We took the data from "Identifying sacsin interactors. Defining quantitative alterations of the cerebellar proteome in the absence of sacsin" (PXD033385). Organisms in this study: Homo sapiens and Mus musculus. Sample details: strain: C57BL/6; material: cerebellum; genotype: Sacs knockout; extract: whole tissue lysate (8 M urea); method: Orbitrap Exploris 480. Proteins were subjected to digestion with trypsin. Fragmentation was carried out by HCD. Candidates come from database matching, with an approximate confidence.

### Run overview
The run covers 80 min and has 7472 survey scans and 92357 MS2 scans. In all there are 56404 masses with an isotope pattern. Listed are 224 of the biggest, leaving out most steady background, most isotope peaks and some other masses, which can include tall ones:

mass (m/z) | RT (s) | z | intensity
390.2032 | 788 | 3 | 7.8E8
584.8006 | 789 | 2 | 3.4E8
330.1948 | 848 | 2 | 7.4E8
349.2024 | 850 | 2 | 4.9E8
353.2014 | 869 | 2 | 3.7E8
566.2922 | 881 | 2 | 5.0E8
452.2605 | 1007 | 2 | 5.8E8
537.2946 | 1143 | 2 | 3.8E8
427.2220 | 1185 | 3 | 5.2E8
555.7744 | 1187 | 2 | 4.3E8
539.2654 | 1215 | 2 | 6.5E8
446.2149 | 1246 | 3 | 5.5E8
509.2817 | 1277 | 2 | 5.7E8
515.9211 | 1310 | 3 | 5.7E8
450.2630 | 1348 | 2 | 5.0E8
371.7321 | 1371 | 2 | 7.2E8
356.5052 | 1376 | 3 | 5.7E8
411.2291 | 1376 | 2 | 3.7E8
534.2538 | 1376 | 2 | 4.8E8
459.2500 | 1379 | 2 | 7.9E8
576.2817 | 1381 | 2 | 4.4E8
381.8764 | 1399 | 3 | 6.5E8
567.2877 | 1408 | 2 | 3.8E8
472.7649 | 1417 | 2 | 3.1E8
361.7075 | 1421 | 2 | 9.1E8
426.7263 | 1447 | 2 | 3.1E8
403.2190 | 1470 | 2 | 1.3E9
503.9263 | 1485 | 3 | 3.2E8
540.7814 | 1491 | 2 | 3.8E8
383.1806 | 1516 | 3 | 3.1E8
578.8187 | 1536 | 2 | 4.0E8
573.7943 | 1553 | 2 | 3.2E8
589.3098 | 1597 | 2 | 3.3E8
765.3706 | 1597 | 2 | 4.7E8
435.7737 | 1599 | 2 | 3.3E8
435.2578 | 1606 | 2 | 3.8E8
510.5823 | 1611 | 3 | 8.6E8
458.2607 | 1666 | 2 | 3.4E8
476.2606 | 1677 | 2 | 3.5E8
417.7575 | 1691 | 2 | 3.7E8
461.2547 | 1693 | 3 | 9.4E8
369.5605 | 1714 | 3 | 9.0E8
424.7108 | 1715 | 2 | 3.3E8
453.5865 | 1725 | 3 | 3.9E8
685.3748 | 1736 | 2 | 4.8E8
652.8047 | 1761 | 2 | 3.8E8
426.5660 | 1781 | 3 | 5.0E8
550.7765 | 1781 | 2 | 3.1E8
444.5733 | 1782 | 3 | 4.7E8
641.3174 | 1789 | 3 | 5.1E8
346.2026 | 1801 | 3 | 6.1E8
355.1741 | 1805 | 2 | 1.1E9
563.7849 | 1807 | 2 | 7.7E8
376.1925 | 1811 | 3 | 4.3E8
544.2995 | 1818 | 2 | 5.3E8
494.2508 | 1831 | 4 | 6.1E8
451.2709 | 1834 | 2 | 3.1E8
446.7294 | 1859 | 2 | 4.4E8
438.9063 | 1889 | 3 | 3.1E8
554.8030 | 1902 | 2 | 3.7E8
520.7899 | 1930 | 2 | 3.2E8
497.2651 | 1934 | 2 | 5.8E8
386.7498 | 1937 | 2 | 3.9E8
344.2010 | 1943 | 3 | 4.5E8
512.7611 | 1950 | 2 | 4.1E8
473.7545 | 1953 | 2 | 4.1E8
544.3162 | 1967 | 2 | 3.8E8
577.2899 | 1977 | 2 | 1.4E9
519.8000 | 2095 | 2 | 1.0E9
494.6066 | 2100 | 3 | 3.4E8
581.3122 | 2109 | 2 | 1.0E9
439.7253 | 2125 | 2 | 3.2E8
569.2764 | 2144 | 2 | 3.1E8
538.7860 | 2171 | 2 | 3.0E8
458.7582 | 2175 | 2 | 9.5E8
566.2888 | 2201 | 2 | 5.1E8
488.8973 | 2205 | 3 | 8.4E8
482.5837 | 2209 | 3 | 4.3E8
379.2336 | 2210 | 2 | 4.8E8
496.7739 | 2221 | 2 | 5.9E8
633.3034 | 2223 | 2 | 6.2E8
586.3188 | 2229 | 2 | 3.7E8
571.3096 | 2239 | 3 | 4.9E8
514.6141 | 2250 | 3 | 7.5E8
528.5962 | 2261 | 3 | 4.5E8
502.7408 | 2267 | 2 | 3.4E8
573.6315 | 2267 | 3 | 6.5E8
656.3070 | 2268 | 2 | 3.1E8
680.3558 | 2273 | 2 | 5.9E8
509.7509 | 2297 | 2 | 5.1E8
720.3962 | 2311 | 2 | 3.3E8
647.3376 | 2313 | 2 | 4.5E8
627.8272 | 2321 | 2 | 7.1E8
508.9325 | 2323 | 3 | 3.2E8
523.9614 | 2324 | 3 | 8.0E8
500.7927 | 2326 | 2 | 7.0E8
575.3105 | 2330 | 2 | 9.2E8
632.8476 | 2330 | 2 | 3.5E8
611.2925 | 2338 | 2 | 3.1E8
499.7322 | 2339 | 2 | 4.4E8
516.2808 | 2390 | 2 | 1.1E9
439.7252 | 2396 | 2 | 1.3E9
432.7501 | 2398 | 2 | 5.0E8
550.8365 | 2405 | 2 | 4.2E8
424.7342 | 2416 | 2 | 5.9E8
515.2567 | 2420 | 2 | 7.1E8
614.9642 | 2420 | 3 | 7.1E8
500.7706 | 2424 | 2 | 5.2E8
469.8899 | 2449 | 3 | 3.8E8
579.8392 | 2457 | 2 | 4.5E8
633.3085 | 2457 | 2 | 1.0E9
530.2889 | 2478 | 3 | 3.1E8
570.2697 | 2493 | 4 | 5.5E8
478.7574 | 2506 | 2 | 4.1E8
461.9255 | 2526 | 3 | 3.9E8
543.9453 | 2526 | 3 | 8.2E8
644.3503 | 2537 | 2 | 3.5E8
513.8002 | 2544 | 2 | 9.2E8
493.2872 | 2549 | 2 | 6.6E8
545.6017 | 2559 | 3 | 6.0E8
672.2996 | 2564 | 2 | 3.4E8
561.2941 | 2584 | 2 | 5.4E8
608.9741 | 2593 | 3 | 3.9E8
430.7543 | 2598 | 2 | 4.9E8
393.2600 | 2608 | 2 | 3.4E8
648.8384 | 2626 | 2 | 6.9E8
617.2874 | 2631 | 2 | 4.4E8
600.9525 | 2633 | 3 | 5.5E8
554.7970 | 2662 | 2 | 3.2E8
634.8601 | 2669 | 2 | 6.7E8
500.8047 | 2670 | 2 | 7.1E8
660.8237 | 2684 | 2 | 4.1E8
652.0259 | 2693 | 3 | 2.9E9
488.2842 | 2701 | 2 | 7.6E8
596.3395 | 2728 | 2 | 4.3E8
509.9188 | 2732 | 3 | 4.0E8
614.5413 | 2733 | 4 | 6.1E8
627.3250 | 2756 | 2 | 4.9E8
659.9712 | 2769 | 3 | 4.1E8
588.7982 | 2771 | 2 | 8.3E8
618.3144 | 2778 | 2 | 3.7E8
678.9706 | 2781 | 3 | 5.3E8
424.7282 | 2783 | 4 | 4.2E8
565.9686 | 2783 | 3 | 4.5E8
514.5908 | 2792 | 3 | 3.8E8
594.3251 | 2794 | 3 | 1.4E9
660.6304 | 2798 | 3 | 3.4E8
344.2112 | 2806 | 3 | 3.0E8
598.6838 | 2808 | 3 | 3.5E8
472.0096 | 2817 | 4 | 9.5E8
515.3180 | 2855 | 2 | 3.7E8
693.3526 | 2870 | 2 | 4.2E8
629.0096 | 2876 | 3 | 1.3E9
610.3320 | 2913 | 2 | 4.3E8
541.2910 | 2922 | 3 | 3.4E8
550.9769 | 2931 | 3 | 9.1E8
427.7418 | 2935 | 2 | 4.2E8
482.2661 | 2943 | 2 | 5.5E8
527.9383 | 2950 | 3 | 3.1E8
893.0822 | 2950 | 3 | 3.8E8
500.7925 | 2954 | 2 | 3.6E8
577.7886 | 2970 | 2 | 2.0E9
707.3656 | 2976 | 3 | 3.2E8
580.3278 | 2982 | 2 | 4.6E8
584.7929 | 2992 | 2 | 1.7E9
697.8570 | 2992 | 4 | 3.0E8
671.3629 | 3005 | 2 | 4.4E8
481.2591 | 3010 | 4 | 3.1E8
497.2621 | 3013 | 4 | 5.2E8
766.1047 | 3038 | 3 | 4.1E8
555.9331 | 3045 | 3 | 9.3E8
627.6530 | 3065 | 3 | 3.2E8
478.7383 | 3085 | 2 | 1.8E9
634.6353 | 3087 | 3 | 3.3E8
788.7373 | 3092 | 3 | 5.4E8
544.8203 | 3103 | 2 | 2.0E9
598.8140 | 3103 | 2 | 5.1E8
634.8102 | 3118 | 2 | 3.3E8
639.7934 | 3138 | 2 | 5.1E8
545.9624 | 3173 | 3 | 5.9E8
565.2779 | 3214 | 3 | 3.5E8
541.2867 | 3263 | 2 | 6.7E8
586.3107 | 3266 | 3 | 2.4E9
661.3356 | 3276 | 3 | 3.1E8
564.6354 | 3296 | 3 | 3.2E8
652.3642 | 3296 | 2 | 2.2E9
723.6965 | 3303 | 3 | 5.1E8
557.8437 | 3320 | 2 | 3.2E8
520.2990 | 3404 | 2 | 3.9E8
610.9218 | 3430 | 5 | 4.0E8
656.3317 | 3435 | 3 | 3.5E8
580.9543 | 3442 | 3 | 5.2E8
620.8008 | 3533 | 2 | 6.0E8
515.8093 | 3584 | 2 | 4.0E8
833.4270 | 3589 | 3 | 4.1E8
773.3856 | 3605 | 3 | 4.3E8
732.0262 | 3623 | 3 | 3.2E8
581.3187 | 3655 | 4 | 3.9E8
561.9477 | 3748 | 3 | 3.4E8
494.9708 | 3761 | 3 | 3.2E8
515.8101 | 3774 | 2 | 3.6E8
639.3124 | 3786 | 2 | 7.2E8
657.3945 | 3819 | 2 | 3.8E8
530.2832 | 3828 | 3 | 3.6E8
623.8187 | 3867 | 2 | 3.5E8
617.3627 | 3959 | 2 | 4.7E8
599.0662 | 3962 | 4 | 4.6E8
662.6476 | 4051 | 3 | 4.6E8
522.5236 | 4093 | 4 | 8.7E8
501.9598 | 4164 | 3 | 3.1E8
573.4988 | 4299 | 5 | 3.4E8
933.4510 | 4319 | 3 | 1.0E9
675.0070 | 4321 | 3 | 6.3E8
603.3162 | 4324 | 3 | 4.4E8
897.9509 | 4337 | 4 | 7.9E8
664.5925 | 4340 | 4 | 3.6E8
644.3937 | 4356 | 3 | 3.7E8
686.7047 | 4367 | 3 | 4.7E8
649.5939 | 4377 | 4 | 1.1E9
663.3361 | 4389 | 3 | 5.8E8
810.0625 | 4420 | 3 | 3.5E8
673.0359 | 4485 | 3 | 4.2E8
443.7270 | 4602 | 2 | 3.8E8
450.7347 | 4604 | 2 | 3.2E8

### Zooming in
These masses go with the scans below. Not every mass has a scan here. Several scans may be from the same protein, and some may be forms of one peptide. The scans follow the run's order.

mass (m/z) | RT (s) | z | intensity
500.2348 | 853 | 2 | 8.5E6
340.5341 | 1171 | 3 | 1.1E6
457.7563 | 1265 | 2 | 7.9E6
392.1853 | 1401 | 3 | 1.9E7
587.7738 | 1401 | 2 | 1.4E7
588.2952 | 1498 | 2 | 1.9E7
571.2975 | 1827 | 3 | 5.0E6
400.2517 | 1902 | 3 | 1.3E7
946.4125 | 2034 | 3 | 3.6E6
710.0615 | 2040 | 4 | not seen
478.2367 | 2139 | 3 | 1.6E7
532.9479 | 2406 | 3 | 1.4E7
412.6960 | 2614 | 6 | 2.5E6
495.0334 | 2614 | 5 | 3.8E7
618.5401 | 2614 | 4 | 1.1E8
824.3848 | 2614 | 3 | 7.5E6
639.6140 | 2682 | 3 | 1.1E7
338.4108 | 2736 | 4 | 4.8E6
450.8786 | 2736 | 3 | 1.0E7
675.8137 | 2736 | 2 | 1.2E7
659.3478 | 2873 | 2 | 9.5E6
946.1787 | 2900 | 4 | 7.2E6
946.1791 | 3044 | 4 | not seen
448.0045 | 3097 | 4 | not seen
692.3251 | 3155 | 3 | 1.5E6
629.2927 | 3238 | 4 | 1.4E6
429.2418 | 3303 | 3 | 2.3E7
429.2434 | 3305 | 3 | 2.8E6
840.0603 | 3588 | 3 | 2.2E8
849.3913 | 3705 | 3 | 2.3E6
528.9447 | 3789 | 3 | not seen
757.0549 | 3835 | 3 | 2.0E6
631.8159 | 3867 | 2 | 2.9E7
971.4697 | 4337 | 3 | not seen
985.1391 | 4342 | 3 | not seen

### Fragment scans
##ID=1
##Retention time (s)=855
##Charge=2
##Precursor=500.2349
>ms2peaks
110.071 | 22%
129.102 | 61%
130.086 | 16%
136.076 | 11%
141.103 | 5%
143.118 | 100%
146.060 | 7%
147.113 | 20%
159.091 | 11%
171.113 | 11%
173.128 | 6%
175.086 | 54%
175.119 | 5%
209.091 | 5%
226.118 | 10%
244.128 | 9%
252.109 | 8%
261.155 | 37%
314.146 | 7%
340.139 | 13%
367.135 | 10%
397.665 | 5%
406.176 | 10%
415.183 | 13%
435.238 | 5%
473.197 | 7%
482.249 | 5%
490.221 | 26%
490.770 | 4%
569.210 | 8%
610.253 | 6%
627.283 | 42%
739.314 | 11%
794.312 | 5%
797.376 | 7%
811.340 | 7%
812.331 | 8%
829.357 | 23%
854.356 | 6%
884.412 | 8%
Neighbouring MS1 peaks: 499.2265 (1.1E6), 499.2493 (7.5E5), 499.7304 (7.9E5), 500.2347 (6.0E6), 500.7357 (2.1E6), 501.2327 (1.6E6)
Marked peaks:
ion	m/z
y1 +K	147.113
y2 +N	261.155
y4 +ND	490.221
y5 +H	627.283
y5^2	314.146
y6 +W[Oxidation]	829.357
y6^2	415.183
b2 +GI	171.113
b6	739.314
y1-18	129.102
y1-17	130.086
y2-17	244.128
y4-17	473.197
y5-17	610.253
y6-18	811.340
y6-17	812.331
y6-18^2	406.176
a2	143.118
internal HN	252.109
internal W[Oxidation]H	340.139
internal HND	367.135
internal W[Oxidation]HND	569.210
H immonium	110.071
W immonium	159.091
Proposed sequence: GIW[Oxidation]HNDNK
Confidence in the match: 75%
Competing matches: nothing close

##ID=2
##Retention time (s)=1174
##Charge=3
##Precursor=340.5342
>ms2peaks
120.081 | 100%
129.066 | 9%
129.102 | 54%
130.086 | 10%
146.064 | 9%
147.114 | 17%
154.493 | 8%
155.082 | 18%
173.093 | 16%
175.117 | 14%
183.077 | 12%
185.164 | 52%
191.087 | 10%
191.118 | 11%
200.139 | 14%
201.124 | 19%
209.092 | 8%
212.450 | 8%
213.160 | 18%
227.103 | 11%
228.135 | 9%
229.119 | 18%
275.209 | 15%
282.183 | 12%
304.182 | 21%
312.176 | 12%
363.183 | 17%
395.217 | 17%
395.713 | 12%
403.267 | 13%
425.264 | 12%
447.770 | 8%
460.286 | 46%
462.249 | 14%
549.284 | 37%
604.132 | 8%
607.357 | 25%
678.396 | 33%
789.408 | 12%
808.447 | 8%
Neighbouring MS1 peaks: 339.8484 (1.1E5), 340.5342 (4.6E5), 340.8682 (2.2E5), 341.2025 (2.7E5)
Marked peaks:
ion	m/z
y1 +K	147.114
y2 +K	275.209
y4 +GA	403.267
y5 +G	460.286
y6 +F	607.357
y6^2	304.182
y7 +A	678.396
b2 +LV	213.160
y1-18	129.102
y1-17	130.086
y8-18^2	395.217
y8-17^2	395.713
a2	185.164
internal GA	129.066
internal AK	200.139
internal VE-28	201.124
internal VE	229.119
F immonium	120.081
Proposed sequence: LVEAFGGAKK
Confidence in the match: 99%
Competing matches: nothing close

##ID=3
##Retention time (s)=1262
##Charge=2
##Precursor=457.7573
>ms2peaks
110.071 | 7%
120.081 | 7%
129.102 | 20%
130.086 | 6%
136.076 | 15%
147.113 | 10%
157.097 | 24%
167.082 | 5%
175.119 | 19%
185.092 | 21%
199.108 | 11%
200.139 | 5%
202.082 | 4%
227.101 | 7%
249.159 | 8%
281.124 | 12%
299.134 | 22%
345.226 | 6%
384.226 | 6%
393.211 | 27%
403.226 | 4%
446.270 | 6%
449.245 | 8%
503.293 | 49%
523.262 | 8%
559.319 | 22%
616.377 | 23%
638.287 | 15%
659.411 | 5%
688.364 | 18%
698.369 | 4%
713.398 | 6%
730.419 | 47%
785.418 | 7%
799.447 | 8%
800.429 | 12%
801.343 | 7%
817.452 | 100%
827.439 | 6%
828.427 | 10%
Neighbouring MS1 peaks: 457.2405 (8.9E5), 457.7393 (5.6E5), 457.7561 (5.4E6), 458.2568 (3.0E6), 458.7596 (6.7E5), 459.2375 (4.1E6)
Marked peaks:
ion	m/z
y1 +R	175.119
y3 +GL	345.226
y4 +T	446.270
y5 +G	503.293
y6 +L	616.377
y7 +N	730.419
y8 +S	817.452
b2 +PS	185.092
b3 +N	299.134
y7-17	713.398
y8-18	799.447
y8-17	800.429
b2-18	167.082
b3-18	281.124
a2	157.097
p-17^2	449.245
internal SN	202.082
Proposed sequence: PSNLGTGLR
Confidence in the match: 99%
Competing matches: nothing close

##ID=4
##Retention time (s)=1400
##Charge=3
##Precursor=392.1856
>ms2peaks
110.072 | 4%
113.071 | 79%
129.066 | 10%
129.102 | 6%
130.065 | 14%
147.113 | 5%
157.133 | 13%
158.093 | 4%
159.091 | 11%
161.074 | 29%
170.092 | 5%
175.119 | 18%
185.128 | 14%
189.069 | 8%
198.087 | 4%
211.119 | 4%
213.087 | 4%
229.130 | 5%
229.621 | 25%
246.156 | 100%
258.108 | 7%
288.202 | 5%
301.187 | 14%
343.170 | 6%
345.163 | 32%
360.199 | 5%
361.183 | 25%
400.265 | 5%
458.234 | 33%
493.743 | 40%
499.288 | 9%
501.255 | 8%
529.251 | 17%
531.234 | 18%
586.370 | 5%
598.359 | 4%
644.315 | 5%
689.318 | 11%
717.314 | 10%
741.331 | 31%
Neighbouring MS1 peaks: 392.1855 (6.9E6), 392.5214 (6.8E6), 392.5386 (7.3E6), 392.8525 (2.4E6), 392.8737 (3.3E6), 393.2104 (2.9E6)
Marked peaks:
ion	m/z
y1 +R	175.119
y2 +A	246.156
y3 +D	361.183
y4 +P	458.234
y4^2	229.621
y5 +W	644.315
y8^2 +ARD	493.743
b2 +GM	189.069
b5 +ARD	531.234
b6 +W	717.314
y1-17	158.093
y2-17	229.130
y3-18	343.170
y6-18	741.331
a2	161.074
a6	689.318
internal PD	213.087
internal ARDW	529.251
W immonium	159.091
Proposed sequence: GMARDWPDAR
Confidence in the match: 99%
Competing matches: nothing close

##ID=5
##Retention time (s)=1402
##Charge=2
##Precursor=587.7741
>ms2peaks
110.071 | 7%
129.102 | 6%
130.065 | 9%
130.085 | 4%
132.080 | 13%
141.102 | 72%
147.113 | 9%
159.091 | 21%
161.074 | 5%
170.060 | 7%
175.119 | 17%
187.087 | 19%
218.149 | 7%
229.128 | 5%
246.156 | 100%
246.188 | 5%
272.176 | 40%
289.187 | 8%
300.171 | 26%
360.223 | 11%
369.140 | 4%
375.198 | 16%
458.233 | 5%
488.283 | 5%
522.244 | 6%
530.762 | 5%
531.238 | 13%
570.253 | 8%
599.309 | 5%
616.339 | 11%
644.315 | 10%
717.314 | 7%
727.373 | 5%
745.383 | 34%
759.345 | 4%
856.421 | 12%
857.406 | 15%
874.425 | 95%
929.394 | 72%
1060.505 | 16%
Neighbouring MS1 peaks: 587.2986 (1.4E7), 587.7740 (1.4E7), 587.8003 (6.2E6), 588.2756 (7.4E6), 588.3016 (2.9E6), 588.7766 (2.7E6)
Same neutral mass as scan 4, at another charge and at about the same time. Shared peaks include that scan's b5, b6, y1, y2, y4 and y5.
Marked peaks:
ion	m/z
y1 +R	175.119
y2 +A	246.156
y4 +PD	458.233
y5 +W	644.315
y6 +D	759.345
b5	531.238
b6 +W	717.314
b8 +PD	929.394
y2-17	229.128
a2	161.074
W immonium	159.091
Proposed sequence: GMARDWPDAR
Confidence in the match: 99%
Competing matches: nothing close

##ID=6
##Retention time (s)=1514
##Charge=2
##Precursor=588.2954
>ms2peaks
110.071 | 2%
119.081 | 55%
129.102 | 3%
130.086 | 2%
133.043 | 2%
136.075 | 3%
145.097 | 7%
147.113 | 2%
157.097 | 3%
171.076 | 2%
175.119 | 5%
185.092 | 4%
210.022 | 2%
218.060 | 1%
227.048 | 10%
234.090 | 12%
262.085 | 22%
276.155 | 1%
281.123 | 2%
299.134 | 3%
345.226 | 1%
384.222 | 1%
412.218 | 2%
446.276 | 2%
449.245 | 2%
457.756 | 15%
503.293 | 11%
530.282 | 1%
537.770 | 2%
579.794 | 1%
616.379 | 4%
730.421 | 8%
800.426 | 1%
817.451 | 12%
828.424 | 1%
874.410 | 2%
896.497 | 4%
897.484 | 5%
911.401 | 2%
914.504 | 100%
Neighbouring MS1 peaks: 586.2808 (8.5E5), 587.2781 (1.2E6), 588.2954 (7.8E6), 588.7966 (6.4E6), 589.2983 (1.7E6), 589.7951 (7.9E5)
Compared with scan 3, the neutral mass is about 261.08 Da heavier. The peaks in common include scan 3's y1, y3, y4, y5, y6, y7 and y8.
Marked peaks:
ion	m/z
y1 +R	175.119
y3 +GL	345.226
y4 +T	446.276
y5 +G	503.293
y6 +L	616.379
y7 +N	730.421
y8 +S	817.451
y9 +P	914.504
y9^2	457.756
y10^2 +C[Carbamidomethyl]	537.770
b2 +TC[Carbamidomethyl]	262.085
y8-17	800.426
y9-18	896.497
y9-17	897.484
y9-17^2	449.245
a2	234.090
internal PS-28	157.097
internal PS	185.092
internal PSN-18	281.123
internal PSN	299.134
internal PSNL	412.218
C(cam) immonium	133.043
Proposed sequence: TC[Carbamidomethyl]PSNLGTGLR
Confidence in the match: 99%
Competing matches: nothing close

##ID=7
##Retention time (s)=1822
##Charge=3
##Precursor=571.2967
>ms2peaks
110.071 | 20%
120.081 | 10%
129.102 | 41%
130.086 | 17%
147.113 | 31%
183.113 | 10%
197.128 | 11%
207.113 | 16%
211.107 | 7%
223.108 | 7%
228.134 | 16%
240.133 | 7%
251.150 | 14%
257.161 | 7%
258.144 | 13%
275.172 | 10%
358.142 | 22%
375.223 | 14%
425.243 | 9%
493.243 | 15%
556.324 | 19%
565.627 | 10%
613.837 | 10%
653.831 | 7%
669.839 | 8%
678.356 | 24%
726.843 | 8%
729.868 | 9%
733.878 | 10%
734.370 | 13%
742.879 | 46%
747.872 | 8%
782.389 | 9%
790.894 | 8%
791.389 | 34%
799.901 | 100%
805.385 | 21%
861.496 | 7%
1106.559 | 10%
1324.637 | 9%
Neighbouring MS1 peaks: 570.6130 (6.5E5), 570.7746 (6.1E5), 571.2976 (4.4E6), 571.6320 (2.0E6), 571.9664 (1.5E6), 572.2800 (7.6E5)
Marked peaks:
ion	m/z
y1 +K	147.113
y2 +Q	275.172
y4 +SM	493.243
y7 +RVI	861.496
y9^2 +HL	556.324
y10^2 +D	613.837
y11^2 +E	678.356
y12^2 +E	742.879
y13^2 +N	799.901
b2 +IN	228.134
b9	1106.559
y1-18	129.102
y1-17	130.086
y2-18	257.161
y2-17	258.144
y11-17^2	669.839
y12-18^2	733.878
y12-17^2	734.370
y13-18^2	790.894
y13-17^2	791.389
b2-17	211.107
p-17^3	565.627
internal HL	251.150
H immonium	110.071
Proposed sequence: INEEDHLRVISMQK
Confidence in the match: 99%
Competing matches: nothing close

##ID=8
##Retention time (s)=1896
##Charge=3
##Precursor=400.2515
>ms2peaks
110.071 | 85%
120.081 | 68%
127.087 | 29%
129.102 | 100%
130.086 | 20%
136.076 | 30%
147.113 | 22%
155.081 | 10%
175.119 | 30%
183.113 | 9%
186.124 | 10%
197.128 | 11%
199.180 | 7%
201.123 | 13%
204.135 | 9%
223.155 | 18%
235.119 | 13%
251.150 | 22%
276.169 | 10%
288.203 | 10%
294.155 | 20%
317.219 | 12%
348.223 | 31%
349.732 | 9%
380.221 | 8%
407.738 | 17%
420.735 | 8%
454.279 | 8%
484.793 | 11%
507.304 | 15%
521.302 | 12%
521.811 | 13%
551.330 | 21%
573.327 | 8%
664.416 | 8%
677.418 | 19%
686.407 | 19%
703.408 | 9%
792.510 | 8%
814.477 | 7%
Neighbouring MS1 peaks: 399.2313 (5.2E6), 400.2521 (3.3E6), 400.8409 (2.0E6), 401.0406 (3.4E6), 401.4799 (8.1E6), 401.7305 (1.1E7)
Marked peaks:
ion	m/z
y1 +K	147.113
y2 +G	204.135
y3 +L	317.219
y4 +H	454.279
y5 +P	551.330
y5^2	276.169
y6 +L	664.416
y7 +K	792.510
y9^3 +HI	348.223
b3 +GVH	294.155
y1-17	130.086
y2-18	186.124
a2	129.102
internal HI-28	223.155
internal PH	235.119
internal HI	251.150
H immonium	110.071
Proposed sequence: GVHIKLPHLGK
Confidence in the match: 99%
Competing matches: nothing close

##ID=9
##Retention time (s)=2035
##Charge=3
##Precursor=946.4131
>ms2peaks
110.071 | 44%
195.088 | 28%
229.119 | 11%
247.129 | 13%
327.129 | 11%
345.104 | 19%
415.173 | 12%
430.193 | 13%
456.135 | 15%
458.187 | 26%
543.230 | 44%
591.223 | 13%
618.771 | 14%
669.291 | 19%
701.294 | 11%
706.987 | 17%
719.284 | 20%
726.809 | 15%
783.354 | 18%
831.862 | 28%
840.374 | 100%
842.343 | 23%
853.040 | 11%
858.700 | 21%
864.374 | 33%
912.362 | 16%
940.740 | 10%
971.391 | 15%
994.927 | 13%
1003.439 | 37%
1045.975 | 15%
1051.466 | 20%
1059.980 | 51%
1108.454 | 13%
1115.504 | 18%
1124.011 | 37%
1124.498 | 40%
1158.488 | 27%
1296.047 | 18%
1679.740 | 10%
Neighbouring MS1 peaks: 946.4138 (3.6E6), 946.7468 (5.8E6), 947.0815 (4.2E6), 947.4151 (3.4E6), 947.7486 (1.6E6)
Marked peaks:
ion	m/z
y2 +LD	247.129
y6	591.223
y7 +Q	719.284
y11	1158.488
b2 +HG	195.088
b4 +GY	415.173
b5 +Q	543.230
b8 +PSD	842.343
b9 +E	971.391
b10 +H	1108.454
b11^2 +K	618.771
b12^2 +T	669.291
b13^2 +D	726.809
b14^2 +L	783.354
b15 +N	1679.740
b15^2	840.374
b18^2 +PDN	1003.439
b19^2 +L	1059.980
b20^2 +Q	1124.011
b24^2	1296.047
y2-18	229.119
b15-17^2	831.862
b18-17^2	994.927
b19-17^2	1051.466
b20-17^2	1115.504
p-17^3	940.740
internal NPD	327.129
internal GGDD	345.104
H immonium	110.071
Proposed sequence: HGGYQPSDEHKTDLNPDNLQGGDDLD
Confidence in the match: 99%
Competing matches: nothing close

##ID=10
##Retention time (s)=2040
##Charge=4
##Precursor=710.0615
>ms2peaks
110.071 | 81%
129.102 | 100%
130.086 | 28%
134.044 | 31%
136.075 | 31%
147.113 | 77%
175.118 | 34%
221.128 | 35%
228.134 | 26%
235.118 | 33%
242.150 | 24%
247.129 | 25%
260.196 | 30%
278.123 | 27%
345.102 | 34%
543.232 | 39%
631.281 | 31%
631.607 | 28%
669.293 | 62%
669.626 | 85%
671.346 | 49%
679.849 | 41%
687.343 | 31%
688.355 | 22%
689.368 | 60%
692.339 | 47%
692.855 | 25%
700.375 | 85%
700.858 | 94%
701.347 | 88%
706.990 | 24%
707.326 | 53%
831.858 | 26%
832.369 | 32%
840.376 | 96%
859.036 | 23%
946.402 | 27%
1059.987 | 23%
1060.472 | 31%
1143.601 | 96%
The same neutral mass as scan 9, at another charge and at about the same time. Shared peaks include that scan's b5, b12^2, b15^2, b19^2 and y2.
Marked peaks:
ion	m/z
y1 +D	134.044
y2 +L	247.129
y8	832.369
y9 +N	946.402
b5	543.232
b12^2	669.293
b15^2 +DLN	840.376
b17^3 +PD	631.281
b19^2 +NL	1059.987
b19^3	706.990
b15-17^2	831.858
internal GGDD	345.102
H immonium	110.071
Y immonium	136.075
b19^3 isotope	707.326
Proposed sequence: HGGYQPSDEHKTDLNPDNLQGGDDLD
Confidence in the match: 90%
Competing matches: nothing close

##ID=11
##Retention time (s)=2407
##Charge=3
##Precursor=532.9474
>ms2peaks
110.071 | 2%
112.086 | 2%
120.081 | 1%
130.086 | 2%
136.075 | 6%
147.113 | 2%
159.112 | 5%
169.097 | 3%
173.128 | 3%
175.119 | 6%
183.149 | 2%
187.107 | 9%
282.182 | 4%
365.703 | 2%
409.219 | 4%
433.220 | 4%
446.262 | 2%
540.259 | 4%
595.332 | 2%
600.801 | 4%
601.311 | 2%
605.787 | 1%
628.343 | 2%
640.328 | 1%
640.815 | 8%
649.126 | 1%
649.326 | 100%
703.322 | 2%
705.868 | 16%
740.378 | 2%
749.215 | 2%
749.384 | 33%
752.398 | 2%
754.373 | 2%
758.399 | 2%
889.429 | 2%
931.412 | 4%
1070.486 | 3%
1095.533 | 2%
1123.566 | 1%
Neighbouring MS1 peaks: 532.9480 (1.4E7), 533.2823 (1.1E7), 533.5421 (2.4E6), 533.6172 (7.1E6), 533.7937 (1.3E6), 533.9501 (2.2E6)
Marked peaks:
ion	m/z
y1 +R	175.119
y3 +YA	409.219
y4 +M	540.259
y5 +Y	703.322
y7 +NN	931.412
y9^2 +IR	600.801
y10^2 +P	649.326
y10^3	433.220
y11^2 +I	705.868
y12^2 +S	749.384
b2 +VS	187.107
y8-17	1070.486
y10-17^2	640.815
y12-18^2	740.378
b2-18	169.097
b3-18	282.182
a2	159.112
internal PIRNN	595.332
R-17 immonium	112.086
Y immonium	136.075
Proposed sequence: VSIPIRNNYMYAR
Confidence in the match: 99%
Competing matches: nothing close

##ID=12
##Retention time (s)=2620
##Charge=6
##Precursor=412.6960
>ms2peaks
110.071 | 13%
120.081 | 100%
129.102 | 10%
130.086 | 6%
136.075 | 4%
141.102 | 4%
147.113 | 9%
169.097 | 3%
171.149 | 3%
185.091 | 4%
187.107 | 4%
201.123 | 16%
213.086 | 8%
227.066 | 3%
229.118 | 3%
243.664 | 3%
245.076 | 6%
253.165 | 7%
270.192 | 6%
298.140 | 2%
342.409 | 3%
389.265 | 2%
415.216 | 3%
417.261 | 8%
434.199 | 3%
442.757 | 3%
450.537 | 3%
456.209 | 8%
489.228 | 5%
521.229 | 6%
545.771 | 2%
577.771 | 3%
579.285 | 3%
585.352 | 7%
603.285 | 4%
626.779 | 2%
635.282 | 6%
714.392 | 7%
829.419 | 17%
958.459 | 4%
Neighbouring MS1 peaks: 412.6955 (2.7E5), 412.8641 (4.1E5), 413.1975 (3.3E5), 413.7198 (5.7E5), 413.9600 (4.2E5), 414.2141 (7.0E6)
Marked peaks:
ion	m/z
y1 +K	147.113
y7^2	434.199
y9^2 +SS	521.229
y10^2 +L	577.771
y11^2 +D	635.282
y12^3 +P	456.209
b2 +LR	270.192
b3 +F	417.261
b5 +PA	585.352
b6 +E	714.392
b7 +D	829.419
b7^2	415.216
b8 +E	958.459
y1-18	129.102
y1-17	130.086
y2-17	201.123
y9-64^2	489.228
y10-64^2	545.771
y11-64^2	603.285
b2-17	253.165
a3	389.265
internal PA-28	141.102
internal PA	169.097
internal PD-28	185.091
internal PD	213.086
internal ED-18	227.066
internal DL	229.118
internal ED	245.076
internal PAE	298.140
H immonium	110.071
F immonium	120.081
Proposed sequence: LRFPAEDEFPDLSSHNNHM[Oxidation]AK
Confidence in the match: 99%
Competing matches: nothing close

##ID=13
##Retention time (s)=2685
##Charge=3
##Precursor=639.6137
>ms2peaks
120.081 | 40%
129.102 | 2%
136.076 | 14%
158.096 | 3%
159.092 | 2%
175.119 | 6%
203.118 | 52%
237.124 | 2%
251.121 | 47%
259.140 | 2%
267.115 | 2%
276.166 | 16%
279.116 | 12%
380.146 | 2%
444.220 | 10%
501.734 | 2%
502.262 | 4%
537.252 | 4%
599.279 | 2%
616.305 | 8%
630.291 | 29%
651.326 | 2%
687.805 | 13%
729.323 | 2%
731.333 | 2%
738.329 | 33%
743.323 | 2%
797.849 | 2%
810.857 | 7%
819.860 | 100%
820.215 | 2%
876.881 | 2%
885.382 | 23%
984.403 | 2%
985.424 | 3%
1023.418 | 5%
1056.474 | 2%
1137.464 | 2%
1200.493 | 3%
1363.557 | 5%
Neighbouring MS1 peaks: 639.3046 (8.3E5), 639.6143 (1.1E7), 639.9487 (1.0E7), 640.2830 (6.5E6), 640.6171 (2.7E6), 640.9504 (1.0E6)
Marked peaks:
ion	m/z
y1 +R	175.119
y2 +T	276.166
y4 +PE	502.262
y5 +N	616.305
y6 +D	731.333
y7^2 +R	444.220
y8^2 +D	501.734
y9^2 +A	537.252
y10^2 +W	630.291
y11^2 +D	687.805
y12^2 +T	738.329
y13^2 +Y	819.860
y14^2 +M	885.382
b2 +FM	279.116
y2-17	259.140
y5-17	599.279
y8-17	985.424
y9-17	1056.474
y12-18^2	729.323
y13-18^2	810.857
a2	251.121
internal YTD	380.146
F immonium	120.081
Y immonium	136.076
W immonium	159.092
Proposed sequence: FMYTDWADRDNPETR
Confidence in the match: 99%
Competing matches: nothing close

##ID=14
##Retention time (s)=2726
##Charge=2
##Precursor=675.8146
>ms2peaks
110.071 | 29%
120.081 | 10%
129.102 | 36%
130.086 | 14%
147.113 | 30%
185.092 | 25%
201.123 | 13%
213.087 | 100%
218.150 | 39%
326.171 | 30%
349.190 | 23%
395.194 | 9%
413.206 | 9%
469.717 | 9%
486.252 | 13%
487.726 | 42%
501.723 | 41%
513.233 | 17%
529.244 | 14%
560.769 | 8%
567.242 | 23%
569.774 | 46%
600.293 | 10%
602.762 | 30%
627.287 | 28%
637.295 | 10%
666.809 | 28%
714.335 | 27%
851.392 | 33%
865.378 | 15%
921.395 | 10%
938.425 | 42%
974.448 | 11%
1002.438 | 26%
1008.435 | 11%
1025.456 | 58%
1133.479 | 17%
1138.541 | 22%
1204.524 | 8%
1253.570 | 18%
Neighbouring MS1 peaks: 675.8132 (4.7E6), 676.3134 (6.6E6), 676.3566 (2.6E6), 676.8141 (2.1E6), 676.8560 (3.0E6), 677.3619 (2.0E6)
Marked peaks:
ion	m/z
y1 +K	147.113
y2 +A	218.150
y3 +M	349.190
y4 +H	486.252
y5 +N	600.293
y6 +N	714.335
y7 +H	851.392
y8 +S	938.425
y8^2	469.717
y9 +S	1025.456
y9^2	513.233
y10 +L	1138.541
y10^2	569.774
y11 +D	1253.570
y11^2	627.287
b2 +PD	213.087
b3 +L	326.171
b4 +S	413.206
b6 +SH	637.295
b8 +NN	865.378
b9 +H	1002.438
b9^2	501.723
b10 +M	1133.479
b10^2	567.242
b11 +A	1204.524
b11^2	602.762
y1-18	129.102
y1-17	130.086
y2-17	201.123
y8-17	921.395
y9-17	1008.435
y10-18^2	560.769
b4-18	395.194
a2	185.092
a9	974.448
p-18^2	666.809
H immonium	110.071
Proposed sequence: PDLSSHNNHMAK
Confidence in the match: 99%
Competing matches: nothing close

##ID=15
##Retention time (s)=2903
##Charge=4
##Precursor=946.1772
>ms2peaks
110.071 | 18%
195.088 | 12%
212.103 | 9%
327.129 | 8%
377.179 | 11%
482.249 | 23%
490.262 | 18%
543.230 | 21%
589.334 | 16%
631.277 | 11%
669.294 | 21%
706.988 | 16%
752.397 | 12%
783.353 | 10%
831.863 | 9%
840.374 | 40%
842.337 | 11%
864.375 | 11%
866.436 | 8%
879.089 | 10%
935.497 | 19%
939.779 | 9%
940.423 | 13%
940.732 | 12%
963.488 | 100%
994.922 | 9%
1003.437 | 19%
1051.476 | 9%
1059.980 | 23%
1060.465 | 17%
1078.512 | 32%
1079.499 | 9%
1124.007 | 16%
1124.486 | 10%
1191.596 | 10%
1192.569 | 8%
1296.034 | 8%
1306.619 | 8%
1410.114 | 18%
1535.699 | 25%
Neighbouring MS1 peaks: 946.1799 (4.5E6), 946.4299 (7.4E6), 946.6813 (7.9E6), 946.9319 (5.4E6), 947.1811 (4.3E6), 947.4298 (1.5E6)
Marked peaks:
ion	m/z
y3 +SS[Formyl]R	377.179
y4 +L	490.262
y5 +V	589.334
y6 +Y	752.397
y7 +N	866.436
y8 +P	963.488
y8^2	482.249
y9 +D	1078.512
y10 +L	1191.596
y11 +D	1306.619
y14 +GGD	1535.699
b2 +HG	195.088
b5 +GYQ	543.230
b8 +PSD	842.337
b12^2	669.294
b14^2 +DL	783.353
b15^2 +N	840.374
b17^3 +PD	631.277
b18^2 +N	1003.437
b19^2 +L	1059.980
b19^3	706.988
b20^2 +Q	1124.007
b24^3	864.375
b26^2 +LD	1410.114
b15-17^2	831.863
b18-17^2	994.922
b19-17^2	1051.476
internal NP	212.103
internal NPD	327.129
H immonium	110.071
Proposed sequence: HGGYQPSDEHKTDLNPDNLQGGDDLDPNYVLSS[Formyl]R
Confidence in the match: 45%
Competing matches: HGGYQPSDEHKTDLNPDNLQGGDDLDPNYVLS[Formyl]SR, 45%
Positional isomers that this scan does not fully resolve.

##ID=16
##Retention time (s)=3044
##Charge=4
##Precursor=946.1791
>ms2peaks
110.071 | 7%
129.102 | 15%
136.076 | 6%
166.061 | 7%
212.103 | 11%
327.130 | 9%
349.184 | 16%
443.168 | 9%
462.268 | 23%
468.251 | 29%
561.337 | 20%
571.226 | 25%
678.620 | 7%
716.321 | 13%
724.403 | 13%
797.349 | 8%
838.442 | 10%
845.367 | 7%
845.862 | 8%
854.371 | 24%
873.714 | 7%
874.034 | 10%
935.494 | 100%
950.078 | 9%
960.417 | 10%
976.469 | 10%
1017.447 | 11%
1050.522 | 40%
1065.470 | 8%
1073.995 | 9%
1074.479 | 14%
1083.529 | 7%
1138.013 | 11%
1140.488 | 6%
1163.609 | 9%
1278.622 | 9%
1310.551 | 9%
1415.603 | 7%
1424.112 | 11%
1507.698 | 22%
Marked peaks:
ion	m/z
y3 +SSR	349.184
y4 +L	462.268
y5 +V	561.337
y6 +Y	724.403
y7 +N	838.442
y8 +P	935.494
y8^2	468.251
y9 +D	1050.522
y10 +L	1163.609
y11 +D	1278.622
y14 +GGD	1507.698
b1 +[Formyl]-H	166.061
b4 +GGY	443.168
b5 +Q	571.226
b14^2	797.349
b15^2 +N	854.371
b17^2 +PD	960.417
b18^2 +N	1017.447
b18^3	678.620
b19^3 +L	716.321
b20^2 +Q	1138.013
b24^3	873.714
b26^2 +LD	1424.112
b15-18^2	845.367
b15-17^2	845.862
b19-17^2	1065.470
b26-17^2	1415.603
internal NP	212.103
internal NPD	327.130
H immonium	110.071
Y immonium	136.076
Proposed sequence: [Formyl]-HGGYQPSDEHKTDLNPDNLQGGDDLDPNYVLSSR
Confidence in the match: 80%
Competing matches: nothing close

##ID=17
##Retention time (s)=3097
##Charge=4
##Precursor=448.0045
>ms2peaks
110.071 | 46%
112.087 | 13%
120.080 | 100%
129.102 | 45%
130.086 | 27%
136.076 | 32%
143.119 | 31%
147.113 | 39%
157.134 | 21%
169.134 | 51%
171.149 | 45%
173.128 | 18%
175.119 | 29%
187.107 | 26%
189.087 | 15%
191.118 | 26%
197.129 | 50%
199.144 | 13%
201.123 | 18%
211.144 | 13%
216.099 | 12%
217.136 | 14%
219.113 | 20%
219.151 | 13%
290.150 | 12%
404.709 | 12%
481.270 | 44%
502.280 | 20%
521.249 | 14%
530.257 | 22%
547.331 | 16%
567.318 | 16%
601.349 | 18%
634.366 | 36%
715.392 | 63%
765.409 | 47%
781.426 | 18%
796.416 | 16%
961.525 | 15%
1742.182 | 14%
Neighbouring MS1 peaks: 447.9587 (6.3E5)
Marked peaks:
ion	m/z
y1 +K	147.113
y4 +PFR	547.331
y5 +S	634.366
y6 +M	765.409
y8 +PV	961.525
y8^2	481.270
b4	502.280
b5 +V	601.349
b6 +N	715.392
y1-18	129.102
y1-17	130.086
R-17 immonium	112.087
F immonium	120.080
Proposed sequence: IRTMVNLPVMSPFRK
Confidence in the match: 99%
Competing matches: nothing close

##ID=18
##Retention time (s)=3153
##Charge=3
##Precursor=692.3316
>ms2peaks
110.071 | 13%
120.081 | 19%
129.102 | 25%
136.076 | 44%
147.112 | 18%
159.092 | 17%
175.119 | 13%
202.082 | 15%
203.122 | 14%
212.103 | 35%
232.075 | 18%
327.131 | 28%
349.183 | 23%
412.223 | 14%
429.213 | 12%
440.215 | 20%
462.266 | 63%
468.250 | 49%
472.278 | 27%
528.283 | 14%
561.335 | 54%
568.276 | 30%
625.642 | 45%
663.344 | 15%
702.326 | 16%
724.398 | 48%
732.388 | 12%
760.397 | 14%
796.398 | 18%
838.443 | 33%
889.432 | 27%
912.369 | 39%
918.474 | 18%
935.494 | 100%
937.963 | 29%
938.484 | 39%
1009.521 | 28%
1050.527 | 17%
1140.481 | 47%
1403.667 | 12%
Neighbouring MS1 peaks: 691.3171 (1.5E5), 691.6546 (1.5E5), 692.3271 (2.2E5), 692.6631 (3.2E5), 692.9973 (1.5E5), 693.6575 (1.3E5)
Marked peaks:
ion	m/z
y1 +R	175.119
y3 +SS	349.183
y4 +L	462.266
y5 +V	561.335
y6 +Y	724.398
y7 +N	838.443
y8 +P	935.494
y8^2	468.250
y9 +D	1050.527
b3 +PDN	327.131
b4 +L	440.215
b5 +Q	568.276
b9	912.369
b11 +LD	1140.481
y8-17	918.474
internal PN	212.103
Y immonium	136.076
Proposed sequence: PDNLQGGDDLDPNYVLSSR
Confidence in the match: 90%
Competing matches: nothing close

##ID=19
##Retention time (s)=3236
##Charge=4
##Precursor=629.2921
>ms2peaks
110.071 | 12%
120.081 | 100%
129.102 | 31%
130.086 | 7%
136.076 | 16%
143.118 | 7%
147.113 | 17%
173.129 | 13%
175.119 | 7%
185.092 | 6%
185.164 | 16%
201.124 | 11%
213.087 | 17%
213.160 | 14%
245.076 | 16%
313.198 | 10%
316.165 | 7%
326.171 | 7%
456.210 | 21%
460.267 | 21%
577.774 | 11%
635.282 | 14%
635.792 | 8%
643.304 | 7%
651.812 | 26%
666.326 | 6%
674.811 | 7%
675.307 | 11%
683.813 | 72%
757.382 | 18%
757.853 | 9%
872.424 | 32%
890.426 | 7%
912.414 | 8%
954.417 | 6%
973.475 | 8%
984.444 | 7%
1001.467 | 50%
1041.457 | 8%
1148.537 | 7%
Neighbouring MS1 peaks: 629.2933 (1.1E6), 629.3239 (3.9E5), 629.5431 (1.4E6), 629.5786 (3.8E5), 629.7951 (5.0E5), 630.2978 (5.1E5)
Relative to scan 12, the neutral mass is about 43.01 Da heavier. Recurring here: that scan's y1, y10^2, y11^2 and y12^3. Shifted by that mass: that scan's b2 to 313.198, b3 to 460.267, b7 to 872.424, b8 to 1001.467.
Marked peaks:
ion	m/z
y1 +K	147.113
y8	954.417
y9 +S	1041.457
y10^2 +L	577.774
y11^2 +D	635.282
y12^2 +P	683.813
y12^3	456.210
b2 +[Carbamyl]-LR	313.198
b3 +F	460.267
b7	872.424
b8 +E	1001.467
b9 +F	1148.537
y1-17	130.086
y2-17	201.124
y8-64	890.426
y12-64^2	651.812
y12-18^2	674.811
b8-17	984.444
a1	129.102
a8	973.475
internal PD-28	185.092
internal PD	213.087
internal ED	245.076
internal FPA	316.165
internal PDL	326.171
H immonium	110.071
F immonium	120.081
y12-18^2 isotope	675.307
Proposed sequence: [Carbamyl]-LRFPAEDEFPDLSSHNNHM[Oxidation]AK
Confidence in the match: 55%
Competing matches: [Carbamyl]-LRFPAEDEFPDLSSH[Oxidation]NNHMAK, 15%; [Carbamyl]-LRFPAEDEFPDLSSHNNH[Oxidation]MAK, 15%
Positional isomers that this scan does not fully resolve.

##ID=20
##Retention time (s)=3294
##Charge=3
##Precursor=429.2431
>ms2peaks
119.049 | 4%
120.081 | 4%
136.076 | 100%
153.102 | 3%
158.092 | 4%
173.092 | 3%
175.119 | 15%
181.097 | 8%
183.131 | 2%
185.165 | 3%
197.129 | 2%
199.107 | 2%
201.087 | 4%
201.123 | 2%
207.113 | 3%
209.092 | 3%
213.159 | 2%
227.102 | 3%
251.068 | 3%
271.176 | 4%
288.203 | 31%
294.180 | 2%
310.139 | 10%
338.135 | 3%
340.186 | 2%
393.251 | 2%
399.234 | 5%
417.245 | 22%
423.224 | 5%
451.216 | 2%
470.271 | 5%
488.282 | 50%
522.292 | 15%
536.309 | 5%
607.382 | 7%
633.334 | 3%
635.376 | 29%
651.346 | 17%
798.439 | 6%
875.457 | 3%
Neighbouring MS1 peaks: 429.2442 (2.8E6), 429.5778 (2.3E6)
Marked peaks:
ion	m/z
y1 +R	175.119
y2 +L	288.203
y3 +E	417.245
y4 +A	488.282
y5 +Y	651.346
b2 +VL	213.159
b4 +T[Dehydrated]P	393.251
b5 +E	522.292
b6 +L	635.376
b7 +Y	798.439
y1-17	158.092
y2-17	271.176
y3-18	399.234
y4-18	470.271
y5-18	633.334
y7-18	875.457
a2	185.165
a6	607.382
internal T[Dehydrated]P-28	153.102
internal AE-28	173.092
internal T[Dehydrated]P	181.097
internal LT[Dehydrated]	197.129
internal PE-28	199.107
internal AE	201.087
internal PE-18	209.092
internal PE	227.102
internal LT[Dehydrated]P	294.180
internal T[Dehydrated]PE	310.139
internal PEL	340.186
internal LT[Dehydrated]PE	423.224
Y immonium	136.076
Proposed sequence: VLT[Dehydrated]PELYAELR
Confidence in the match: 75%
Competing matches: VLTPE[Dehydrated]LYAELR, 15%
Positional isomers that this scan does not fully resolve.

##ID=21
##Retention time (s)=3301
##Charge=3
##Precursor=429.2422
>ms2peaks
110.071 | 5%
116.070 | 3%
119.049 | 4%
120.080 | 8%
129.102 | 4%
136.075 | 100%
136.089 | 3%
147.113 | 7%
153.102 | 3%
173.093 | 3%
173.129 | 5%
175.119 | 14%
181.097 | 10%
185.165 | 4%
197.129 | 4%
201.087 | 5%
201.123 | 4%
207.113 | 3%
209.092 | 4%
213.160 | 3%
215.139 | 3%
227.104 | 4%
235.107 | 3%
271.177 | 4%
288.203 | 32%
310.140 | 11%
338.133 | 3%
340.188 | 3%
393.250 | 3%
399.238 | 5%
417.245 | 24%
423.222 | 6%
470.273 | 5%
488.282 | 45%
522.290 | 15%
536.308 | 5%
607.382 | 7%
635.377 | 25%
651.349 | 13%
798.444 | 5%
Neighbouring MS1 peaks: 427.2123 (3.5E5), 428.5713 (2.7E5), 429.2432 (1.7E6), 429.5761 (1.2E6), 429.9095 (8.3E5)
Marked peaks:
ion	m/z
y1 +R	175.119
y2 +L	288.203
y3 +E	417.245
y4 +A	488.282
y5 +Y	651.349
b2 +VL	213.160
b4 +T[Dehydrated]P	393.250
b5 +E	522.290
b6 +L	635.377
b7 +Y	798.444
y2-17	271.177
y3-18	399.238
y4-18	470.273
a2	185.165
a6	607.382
internal T[Dehydrated]P-28	153.102
internal AE-28	173.093
internal T[Dehydrated]P	181.097
internal LT[Dehydrated]	197.129
internal AE	201.087
internal YA-28	207.113
internal PE-18	209.092
internal PE	227.104
internal YA	235.107
internal T[Dehydrated]PE	310.140
internal PEL	340.188
internal LT[Dehydrated]PE	423.222
Y immonium	136.075
Proposed sequence: VLT[Dehydrated]PELYAELR
Confidence in the match: 75%
Competing matches: VLTPE[Dehydrated]LYAELR, 10%
Positional isomers that this scan does not fully resolve.

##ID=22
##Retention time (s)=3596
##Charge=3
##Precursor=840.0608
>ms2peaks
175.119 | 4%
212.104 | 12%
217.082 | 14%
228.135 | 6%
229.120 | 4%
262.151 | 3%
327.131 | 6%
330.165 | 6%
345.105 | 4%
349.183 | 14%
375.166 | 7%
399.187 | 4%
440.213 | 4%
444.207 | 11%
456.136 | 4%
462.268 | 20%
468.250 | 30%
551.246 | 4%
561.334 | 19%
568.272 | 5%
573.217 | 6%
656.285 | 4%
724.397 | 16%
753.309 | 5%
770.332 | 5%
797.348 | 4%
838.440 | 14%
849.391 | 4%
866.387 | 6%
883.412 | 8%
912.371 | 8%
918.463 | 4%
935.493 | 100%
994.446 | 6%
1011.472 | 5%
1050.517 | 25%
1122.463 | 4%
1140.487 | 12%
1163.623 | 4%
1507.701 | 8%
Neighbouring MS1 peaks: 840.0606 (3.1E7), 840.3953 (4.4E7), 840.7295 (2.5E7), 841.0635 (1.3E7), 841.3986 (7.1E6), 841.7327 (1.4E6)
Compared with scan 18, the neutral mass is about 443.19 Da heavier. Recurring here: that scan's y3, y4, y5, y6, y7, y8, y8^2 and y9. Moved by the same mass: scan 18's b3 to 770.332 (b7 here), b4 to 883.412 (b8 here), b5 to 1011.472 (b9 here).
Marked peaks:
ion	m/z
y1 +R	175.119
y2 +S	262.151
y3 +S	349.183
y4 +L	462.268
y5 +V	561.334
y6 +Y	724.397
y7 +N	838.440
y8 +P	935.493
y8^2	468.250
y9 +D	1050.517
y14	1507.701
b2 +TD	217.082
b3 +L	330.165
b4 +N	444.207
b6 +PD	656.285
b7 +N	770.332
b8 +L	883.412
b9 +Q	1011.472
y8-17	918.463
b7-17	753.309
b8-17	866.387
b9-17	994.446
internal NP	212.104
internal LN	228.135
internal DL	229.120
internal NPD	327.131
internal GGDD	345.105
internal PNY	375.166
internal DLNP	440.213
internal PDNLQ	568.272
Proposed sequence: TDLNPDNLQGGDDLDPNYVLSSR
Confidence in the match: 99%
Competing matches: nothing close

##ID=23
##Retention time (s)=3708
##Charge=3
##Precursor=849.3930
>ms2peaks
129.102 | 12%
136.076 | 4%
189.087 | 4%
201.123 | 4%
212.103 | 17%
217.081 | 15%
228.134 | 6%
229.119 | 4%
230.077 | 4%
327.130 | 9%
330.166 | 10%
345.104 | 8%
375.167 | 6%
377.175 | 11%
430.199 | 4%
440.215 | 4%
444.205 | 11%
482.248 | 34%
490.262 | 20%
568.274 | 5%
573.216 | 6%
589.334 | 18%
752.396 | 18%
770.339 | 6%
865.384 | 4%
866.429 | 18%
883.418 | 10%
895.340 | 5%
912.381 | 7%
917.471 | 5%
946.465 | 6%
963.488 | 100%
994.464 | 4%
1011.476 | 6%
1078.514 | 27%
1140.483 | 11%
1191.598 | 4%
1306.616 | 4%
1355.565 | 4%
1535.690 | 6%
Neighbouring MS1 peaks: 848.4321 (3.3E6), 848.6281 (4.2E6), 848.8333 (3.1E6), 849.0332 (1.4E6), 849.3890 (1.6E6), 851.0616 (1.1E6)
Marked peaks:
ion	m/z
y3 +SS[Formyl]R	377.175
y4 +L	490.262
y5 +V	589.334
y6 +Y	752.396
y7 +N	866.429
y8 +P	963.488
y8^2	482.248
y9 +D	1078.514
y10 +L	1191.598
y11 +D	1306.616
y14 +GGD	1535.690
b2 +TD	217.081
b3 +L	330.166
b4 +N	444.205
b7 +PDN	770.339
b8 +L	883.418
b9 +Q	1011.476
b13	1355.565
y8-17	946.465
b9-17	994.464
a2	189.087
internal LS	201.123
internal NP	212.103
internal LN	228.134
internal DL	229.119
internal DN	230.077
internal NPD	327.130
internal GGDD	345.104
internal PNY	375.167
internal DLNP	440.215
internal PDNLQ	568.274
Y immonium	136.076
Proposed sequence: TDLNPDNLQGGDDLDPNYVLSS[Formyl]R
Confidence in the match: 45%
Competing matches: TDLNPDNLQGGDDLDPNYVLS[Formyl]SR, 45%
Positional isomers that this scan does not fully resolve.

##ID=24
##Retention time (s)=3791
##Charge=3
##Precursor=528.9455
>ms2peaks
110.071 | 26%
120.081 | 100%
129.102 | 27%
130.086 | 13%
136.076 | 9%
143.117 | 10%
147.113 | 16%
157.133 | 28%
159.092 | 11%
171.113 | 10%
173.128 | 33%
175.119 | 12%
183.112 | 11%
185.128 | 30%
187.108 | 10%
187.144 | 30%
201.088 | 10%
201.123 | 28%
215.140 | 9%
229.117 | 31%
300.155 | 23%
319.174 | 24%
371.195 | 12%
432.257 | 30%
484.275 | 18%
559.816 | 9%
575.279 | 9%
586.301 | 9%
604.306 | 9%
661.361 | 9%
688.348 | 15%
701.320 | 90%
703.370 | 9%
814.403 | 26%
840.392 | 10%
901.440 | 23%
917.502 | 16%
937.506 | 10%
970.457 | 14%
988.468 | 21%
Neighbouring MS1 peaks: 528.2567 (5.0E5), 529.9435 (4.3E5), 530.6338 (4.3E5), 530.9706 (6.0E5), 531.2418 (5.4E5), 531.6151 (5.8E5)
Marked peaks:
ion	m/z
y1 +R	175.119
y3 +SG	319.174
y4 +L	432.257
y6 +GD	604.306
y7 +D[Dehydrated]	701.320
y8 +L	814.403
y9 +S	901.440
y10 +S	988.468
b2 +LA	185.128
b5 +VEA	484.275
y6-18	586.301
y10-18	970.457
a2	157.133
internal AVE	300.155
internal AVEA	371.195
Proposed sequence: LAVEALSSLD[Dehydrated]GDLSGR
Confidence in the match: 75%
Competing matches: LAVEALSSLDGD[Dehydrated]LSGR, 15%
Positional isomers that this scan does not fully resolve.

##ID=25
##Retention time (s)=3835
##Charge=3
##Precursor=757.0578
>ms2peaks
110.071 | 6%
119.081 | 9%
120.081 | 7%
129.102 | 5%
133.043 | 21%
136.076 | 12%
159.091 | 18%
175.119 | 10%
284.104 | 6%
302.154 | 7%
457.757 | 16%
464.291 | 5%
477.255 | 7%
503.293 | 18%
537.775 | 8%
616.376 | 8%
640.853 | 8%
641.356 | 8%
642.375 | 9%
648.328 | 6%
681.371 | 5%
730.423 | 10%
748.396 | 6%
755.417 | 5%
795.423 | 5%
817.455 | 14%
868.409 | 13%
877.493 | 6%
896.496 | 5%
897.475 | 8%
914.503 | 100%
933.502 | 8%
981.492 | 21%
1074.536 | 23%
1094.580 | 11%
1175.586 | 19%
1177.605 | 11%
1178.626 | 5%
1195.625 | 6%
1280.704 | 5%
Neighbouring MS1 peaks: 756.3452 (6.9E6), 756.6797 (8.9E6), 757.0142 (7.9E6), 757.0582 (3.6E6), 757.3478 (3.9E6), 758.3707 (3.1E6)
Against scan 6, this peptide measures about 1093.58 Da heavier. Recurring here: that scan's y1, y5, y6, y7, y8, y9, y9^2 and y10^2.
Marked peaks:
ion	m/z
y1 +R	175.119
y5	503.293
y6 +L	616.376
y7 +N	730.423
y8 +S	817.455
y9 +P	914.503
y9^2	457.757
y10 +C[Carbamidomethyl]	1074.536
y10^2	537.775
y11 +T	1175.586
b5	648.328
b7 +GY	868.409
b8 +I	981.492
b9 +L	1094.580
b10 +T	1195.625
y9-18	896.496
y9-17	897.475
b2-17	284.104
b10-18	1177.605
internal PHLGYI	681.371
H immonium	110.071
C(cam) immonium	133.043
Y immonium	136.076
W immonium	159.091
Proposed sequence: WNPHLGYILTC[Carbamidomethyl]PSNLGTGLR
Confidence in the match: 99%
Competing matches: nothing close

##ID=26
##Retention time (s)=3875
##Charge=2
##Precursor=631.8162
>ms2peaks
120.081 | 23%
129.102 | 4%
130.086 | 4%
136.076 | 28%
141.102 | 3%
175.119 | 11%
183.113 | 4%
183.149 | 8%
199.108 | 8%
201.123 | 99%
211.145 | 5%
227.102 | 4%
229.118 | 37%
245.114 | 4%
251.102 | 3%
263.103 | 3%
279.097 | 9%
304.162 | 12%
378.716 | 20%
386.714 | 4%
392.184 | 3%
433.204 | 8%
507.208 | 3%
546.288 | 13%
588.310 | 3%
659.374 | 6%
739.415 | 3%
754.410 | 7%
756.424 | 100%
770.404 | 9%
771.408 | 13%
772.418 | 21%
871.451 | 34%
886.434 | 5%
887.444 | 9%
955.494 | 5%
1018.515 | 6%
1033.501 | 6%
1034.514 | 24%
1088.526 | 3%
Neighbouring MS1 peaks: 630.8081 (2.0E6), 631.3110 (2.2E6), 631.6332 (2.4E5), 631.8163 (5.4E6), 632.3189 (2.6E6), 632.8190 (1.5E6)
Marked peaks: -
Proposed sequence: no confident match

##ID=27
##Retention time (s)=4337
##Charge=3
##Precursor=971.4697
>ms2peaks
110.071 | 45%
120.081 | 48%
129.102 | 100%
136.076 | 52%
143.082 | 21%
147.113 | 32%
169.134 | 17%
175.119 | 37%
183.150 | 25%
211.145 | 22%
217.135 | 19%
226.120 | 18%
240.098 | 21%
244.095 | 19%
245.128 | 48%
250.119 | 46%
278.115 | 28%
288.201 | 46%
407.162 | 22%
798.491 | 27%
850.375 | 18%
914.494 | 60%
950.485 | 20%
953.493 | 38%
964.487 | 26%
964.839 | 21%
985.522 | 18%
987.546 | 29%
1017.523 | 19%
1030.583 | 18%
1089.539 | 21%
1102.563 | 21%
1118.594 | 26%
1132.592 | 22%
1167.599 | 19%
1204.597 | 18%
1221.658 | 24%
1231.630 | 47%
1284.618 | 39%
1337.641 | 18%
Marked peaks:
ion	m/z
y1 +R	175.119
y2 +L	288.201
y9	914.494
y10 +C	1017.523
y12 +LT	1231.630
b2 +NY	278.115
b3 +E	407.162
a2	250.119
H immonium	110.071
F immonium	120.081
Y immonium	136.076
Proposed sequence: NYEFM[Oxidation]WNPHLGYILTCPSNLGTGLR
Confidence in the match: 35%
Competing matches: NYEFMW[Oxidation]NPHLGYILTCPSNLGTGLR, 10%
Positional isomers that this scan does not fully resolve.

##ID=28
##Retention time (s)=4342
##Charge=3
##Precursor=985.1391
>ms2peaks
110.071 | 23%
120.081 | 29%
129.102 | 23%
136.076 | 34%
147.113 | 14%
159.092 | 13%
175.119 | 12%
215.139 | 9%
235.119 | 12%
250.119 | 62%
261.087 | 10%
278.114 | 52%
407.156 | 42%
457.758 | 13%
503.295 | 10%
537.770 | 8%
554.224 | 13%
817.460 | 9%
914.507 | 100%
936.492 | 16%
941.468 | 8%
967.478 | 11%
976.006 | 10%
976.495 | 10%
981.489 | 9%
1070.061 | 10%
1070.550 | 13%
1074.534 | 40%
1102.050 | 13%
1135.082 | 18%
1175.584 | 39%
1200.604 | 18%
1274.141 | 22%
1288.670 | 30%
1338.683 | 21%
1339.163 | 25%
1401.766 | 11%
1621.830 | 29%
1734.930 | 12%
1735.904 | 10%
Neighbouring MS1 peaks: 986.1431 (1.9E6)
Against scan 25, this peptide measures about 684.24 Da heavier. Shared peaks include that scan's y1, y5, y8, y9, y9^2, y10, y10^2 and y11.
Marked peaks:
ion	m/z
y1 +R	175.119
y5	503.295
y8 +SNL	817.460
y9 +P	914.507
y9^2	457.758
y10 +C[Carbamidomethyl]	1074.534
y10^2	537.770
y11 +T	1175.584
y12 +L	1288.670
y13 +I	1401.766
y15 +GY	1621.830
y16 +L	1734.930
y17^2 +H	936.492
y20^2 +WNP	1135.082
y21^2 +M	1200.604
y22^2 +F	1274.141
b2 +NY	278.114
b3 +E	407.156
b4 +F	554.224
y18-18^2	976.006
y18-17^2	976.495
b2-17	261.087
a2	250.119
internal LT	215.139
internal PH	235.119
H immonium	110.071
F immonium	120.081
Y immonium	136.076
W immonium	159.092
Proposed sequence: NYEFMWNPHLGYILTC[Carbamidomethyl]PSNLGTGLR
Confidence in the match: 99%
Competing matches: nothing close

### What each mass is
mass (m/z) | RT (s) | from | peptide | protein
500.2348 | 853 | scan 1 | GIW[Oxidation]HNDNK (uncertain) | Ckb (or a close relative), if the peptide is right
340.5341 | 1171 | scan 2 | LVEAFGGAKK | Nptxr
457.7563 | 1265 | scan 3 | PSNLGTGLR | Ckb (or a close relative)
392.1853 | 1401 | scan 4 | GMARDWPDAR | Ckb (or a close relative)
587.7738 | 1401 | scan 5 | GMARDWPDAR | Ckb (or a close relative)
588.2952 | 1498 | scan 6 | TC[Carbamidomethyl]PSNLGTGLR | Ckb (or a close relative)
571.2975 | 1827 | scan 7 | INEEDHLRVISMQK | Ckb
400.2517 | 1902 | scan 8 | GVHIKLPHLGK | Ckb
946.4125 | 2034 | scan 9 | HGGYQPSDEHKTDLNPDNLQGGDDLD | Ckb
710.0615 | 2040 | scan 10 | HGGYQPSDEHKTDLNPDNLQGGDDLD | Ckb
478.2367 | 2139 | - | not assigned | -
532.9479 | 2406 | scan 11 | VSIPIRNNYMYAR | Nptxr
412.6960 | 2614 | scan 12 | LRFPAEDEFPDLSSHNNHM[Oxidation]AK | Ckb
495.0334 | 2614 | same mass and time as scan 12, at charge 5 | LRFPAEDEFPDLSSHNNHM[Oxidation]AK | Ckb
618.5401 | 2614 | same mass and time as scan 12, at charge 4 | LRFPAEDEFPDLSSHNNHM[Oxidation]AK | Ckb
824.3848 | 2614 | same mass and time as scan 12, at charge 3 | LRFPAEDEFPDLSSHNNHM[Oxidation]AK | Ckb
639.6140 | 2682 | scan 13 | FMYTDWADRDNPETR | Nlgn3
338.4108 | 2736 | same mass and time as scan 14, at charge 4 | PDLSSHNNHMAK | Ckb
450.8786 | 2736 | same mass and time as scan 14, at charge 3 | PDLSSHNNHMAK | Ckb
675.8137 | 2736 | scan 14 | PDLSSHNNHMAK | Ckb
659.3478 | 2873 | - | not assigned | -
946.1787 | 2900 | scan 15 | HGGYQPSDEHKTDLNPDNLQGGDDLDPNYVLSS[Formyl]R (site uncertain) | Ckb
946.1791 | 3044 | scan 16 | [Formyl]-HGGYQPSDEHKTDLNPDNLQGGDDLDPNYVLSSR (uncertain) | Ckb, if the peptide is right
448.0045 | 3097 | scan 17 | IRTMVNLPVMSPFRK | Itpka
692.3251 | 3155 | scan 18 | PDNLQGGDDLDPNYVLSSR | Ckb
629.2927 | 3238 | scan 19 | [Carbamyl]-LRFPAEDEFPDLSSHNNHM[Oxidation]AK (site uncertain) | Ckb
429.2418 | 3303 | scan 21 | VLT[Dehydrated]PELYAELR (site uncertain) | Ckb
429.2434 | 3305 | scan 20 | VLT[Dehydrated]PELYAELR (site uncertain) | Ckb
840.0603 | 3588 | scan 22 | TDLNPDNLQGGDDLDPNYVLSSR | Ckb
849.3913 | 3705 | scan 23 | TDLNPDNLQGGDDLDPNYVLSS[Formyl]R (site uncertain) | Ckb
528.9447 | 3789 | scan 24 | LAVEALSSLD[Dehydrated]GDLSGR (site uncertain) | Ckb
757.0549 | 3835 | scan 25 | WNPHLGYILTC[Carbamidomethyl]PSNLGTGLR | Ckb
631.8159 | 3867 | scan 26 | not assigned | -
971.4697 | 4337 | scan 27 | NYEFM[Oxidation]WNPHLGYILTCPSNLGTGLR (only a guess) | Ckb, if the peptide is right
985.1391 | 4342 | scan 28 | NYEFMWNPHLGYILTC[Carbamidomethyl]PSNLGTGLR | Ckb

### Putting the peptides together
- Scans 2 and 11: 2 peptides of Neuronal pentraxin receptor (Nptxr, Q99J85). These scans cover residues 289-301 and 472-481 of its 493 residues.
- Scans 3, 4, 5, 6, 7, 8, 9, 10, 12, 14, 15, 18, 19, 20, 21, 22, 23, 24, 25 and 28: 15 peptides of Creatine kinase B-type (Ckb, Q04447). These scans cover residues 12-43, 97-130, 157-172, 206-215, 229-242, 268-292 and 294-304 of its 381 residues. 3 of the peptides could also come from a close relative. Scans 1, 16 and 27 may belong here too.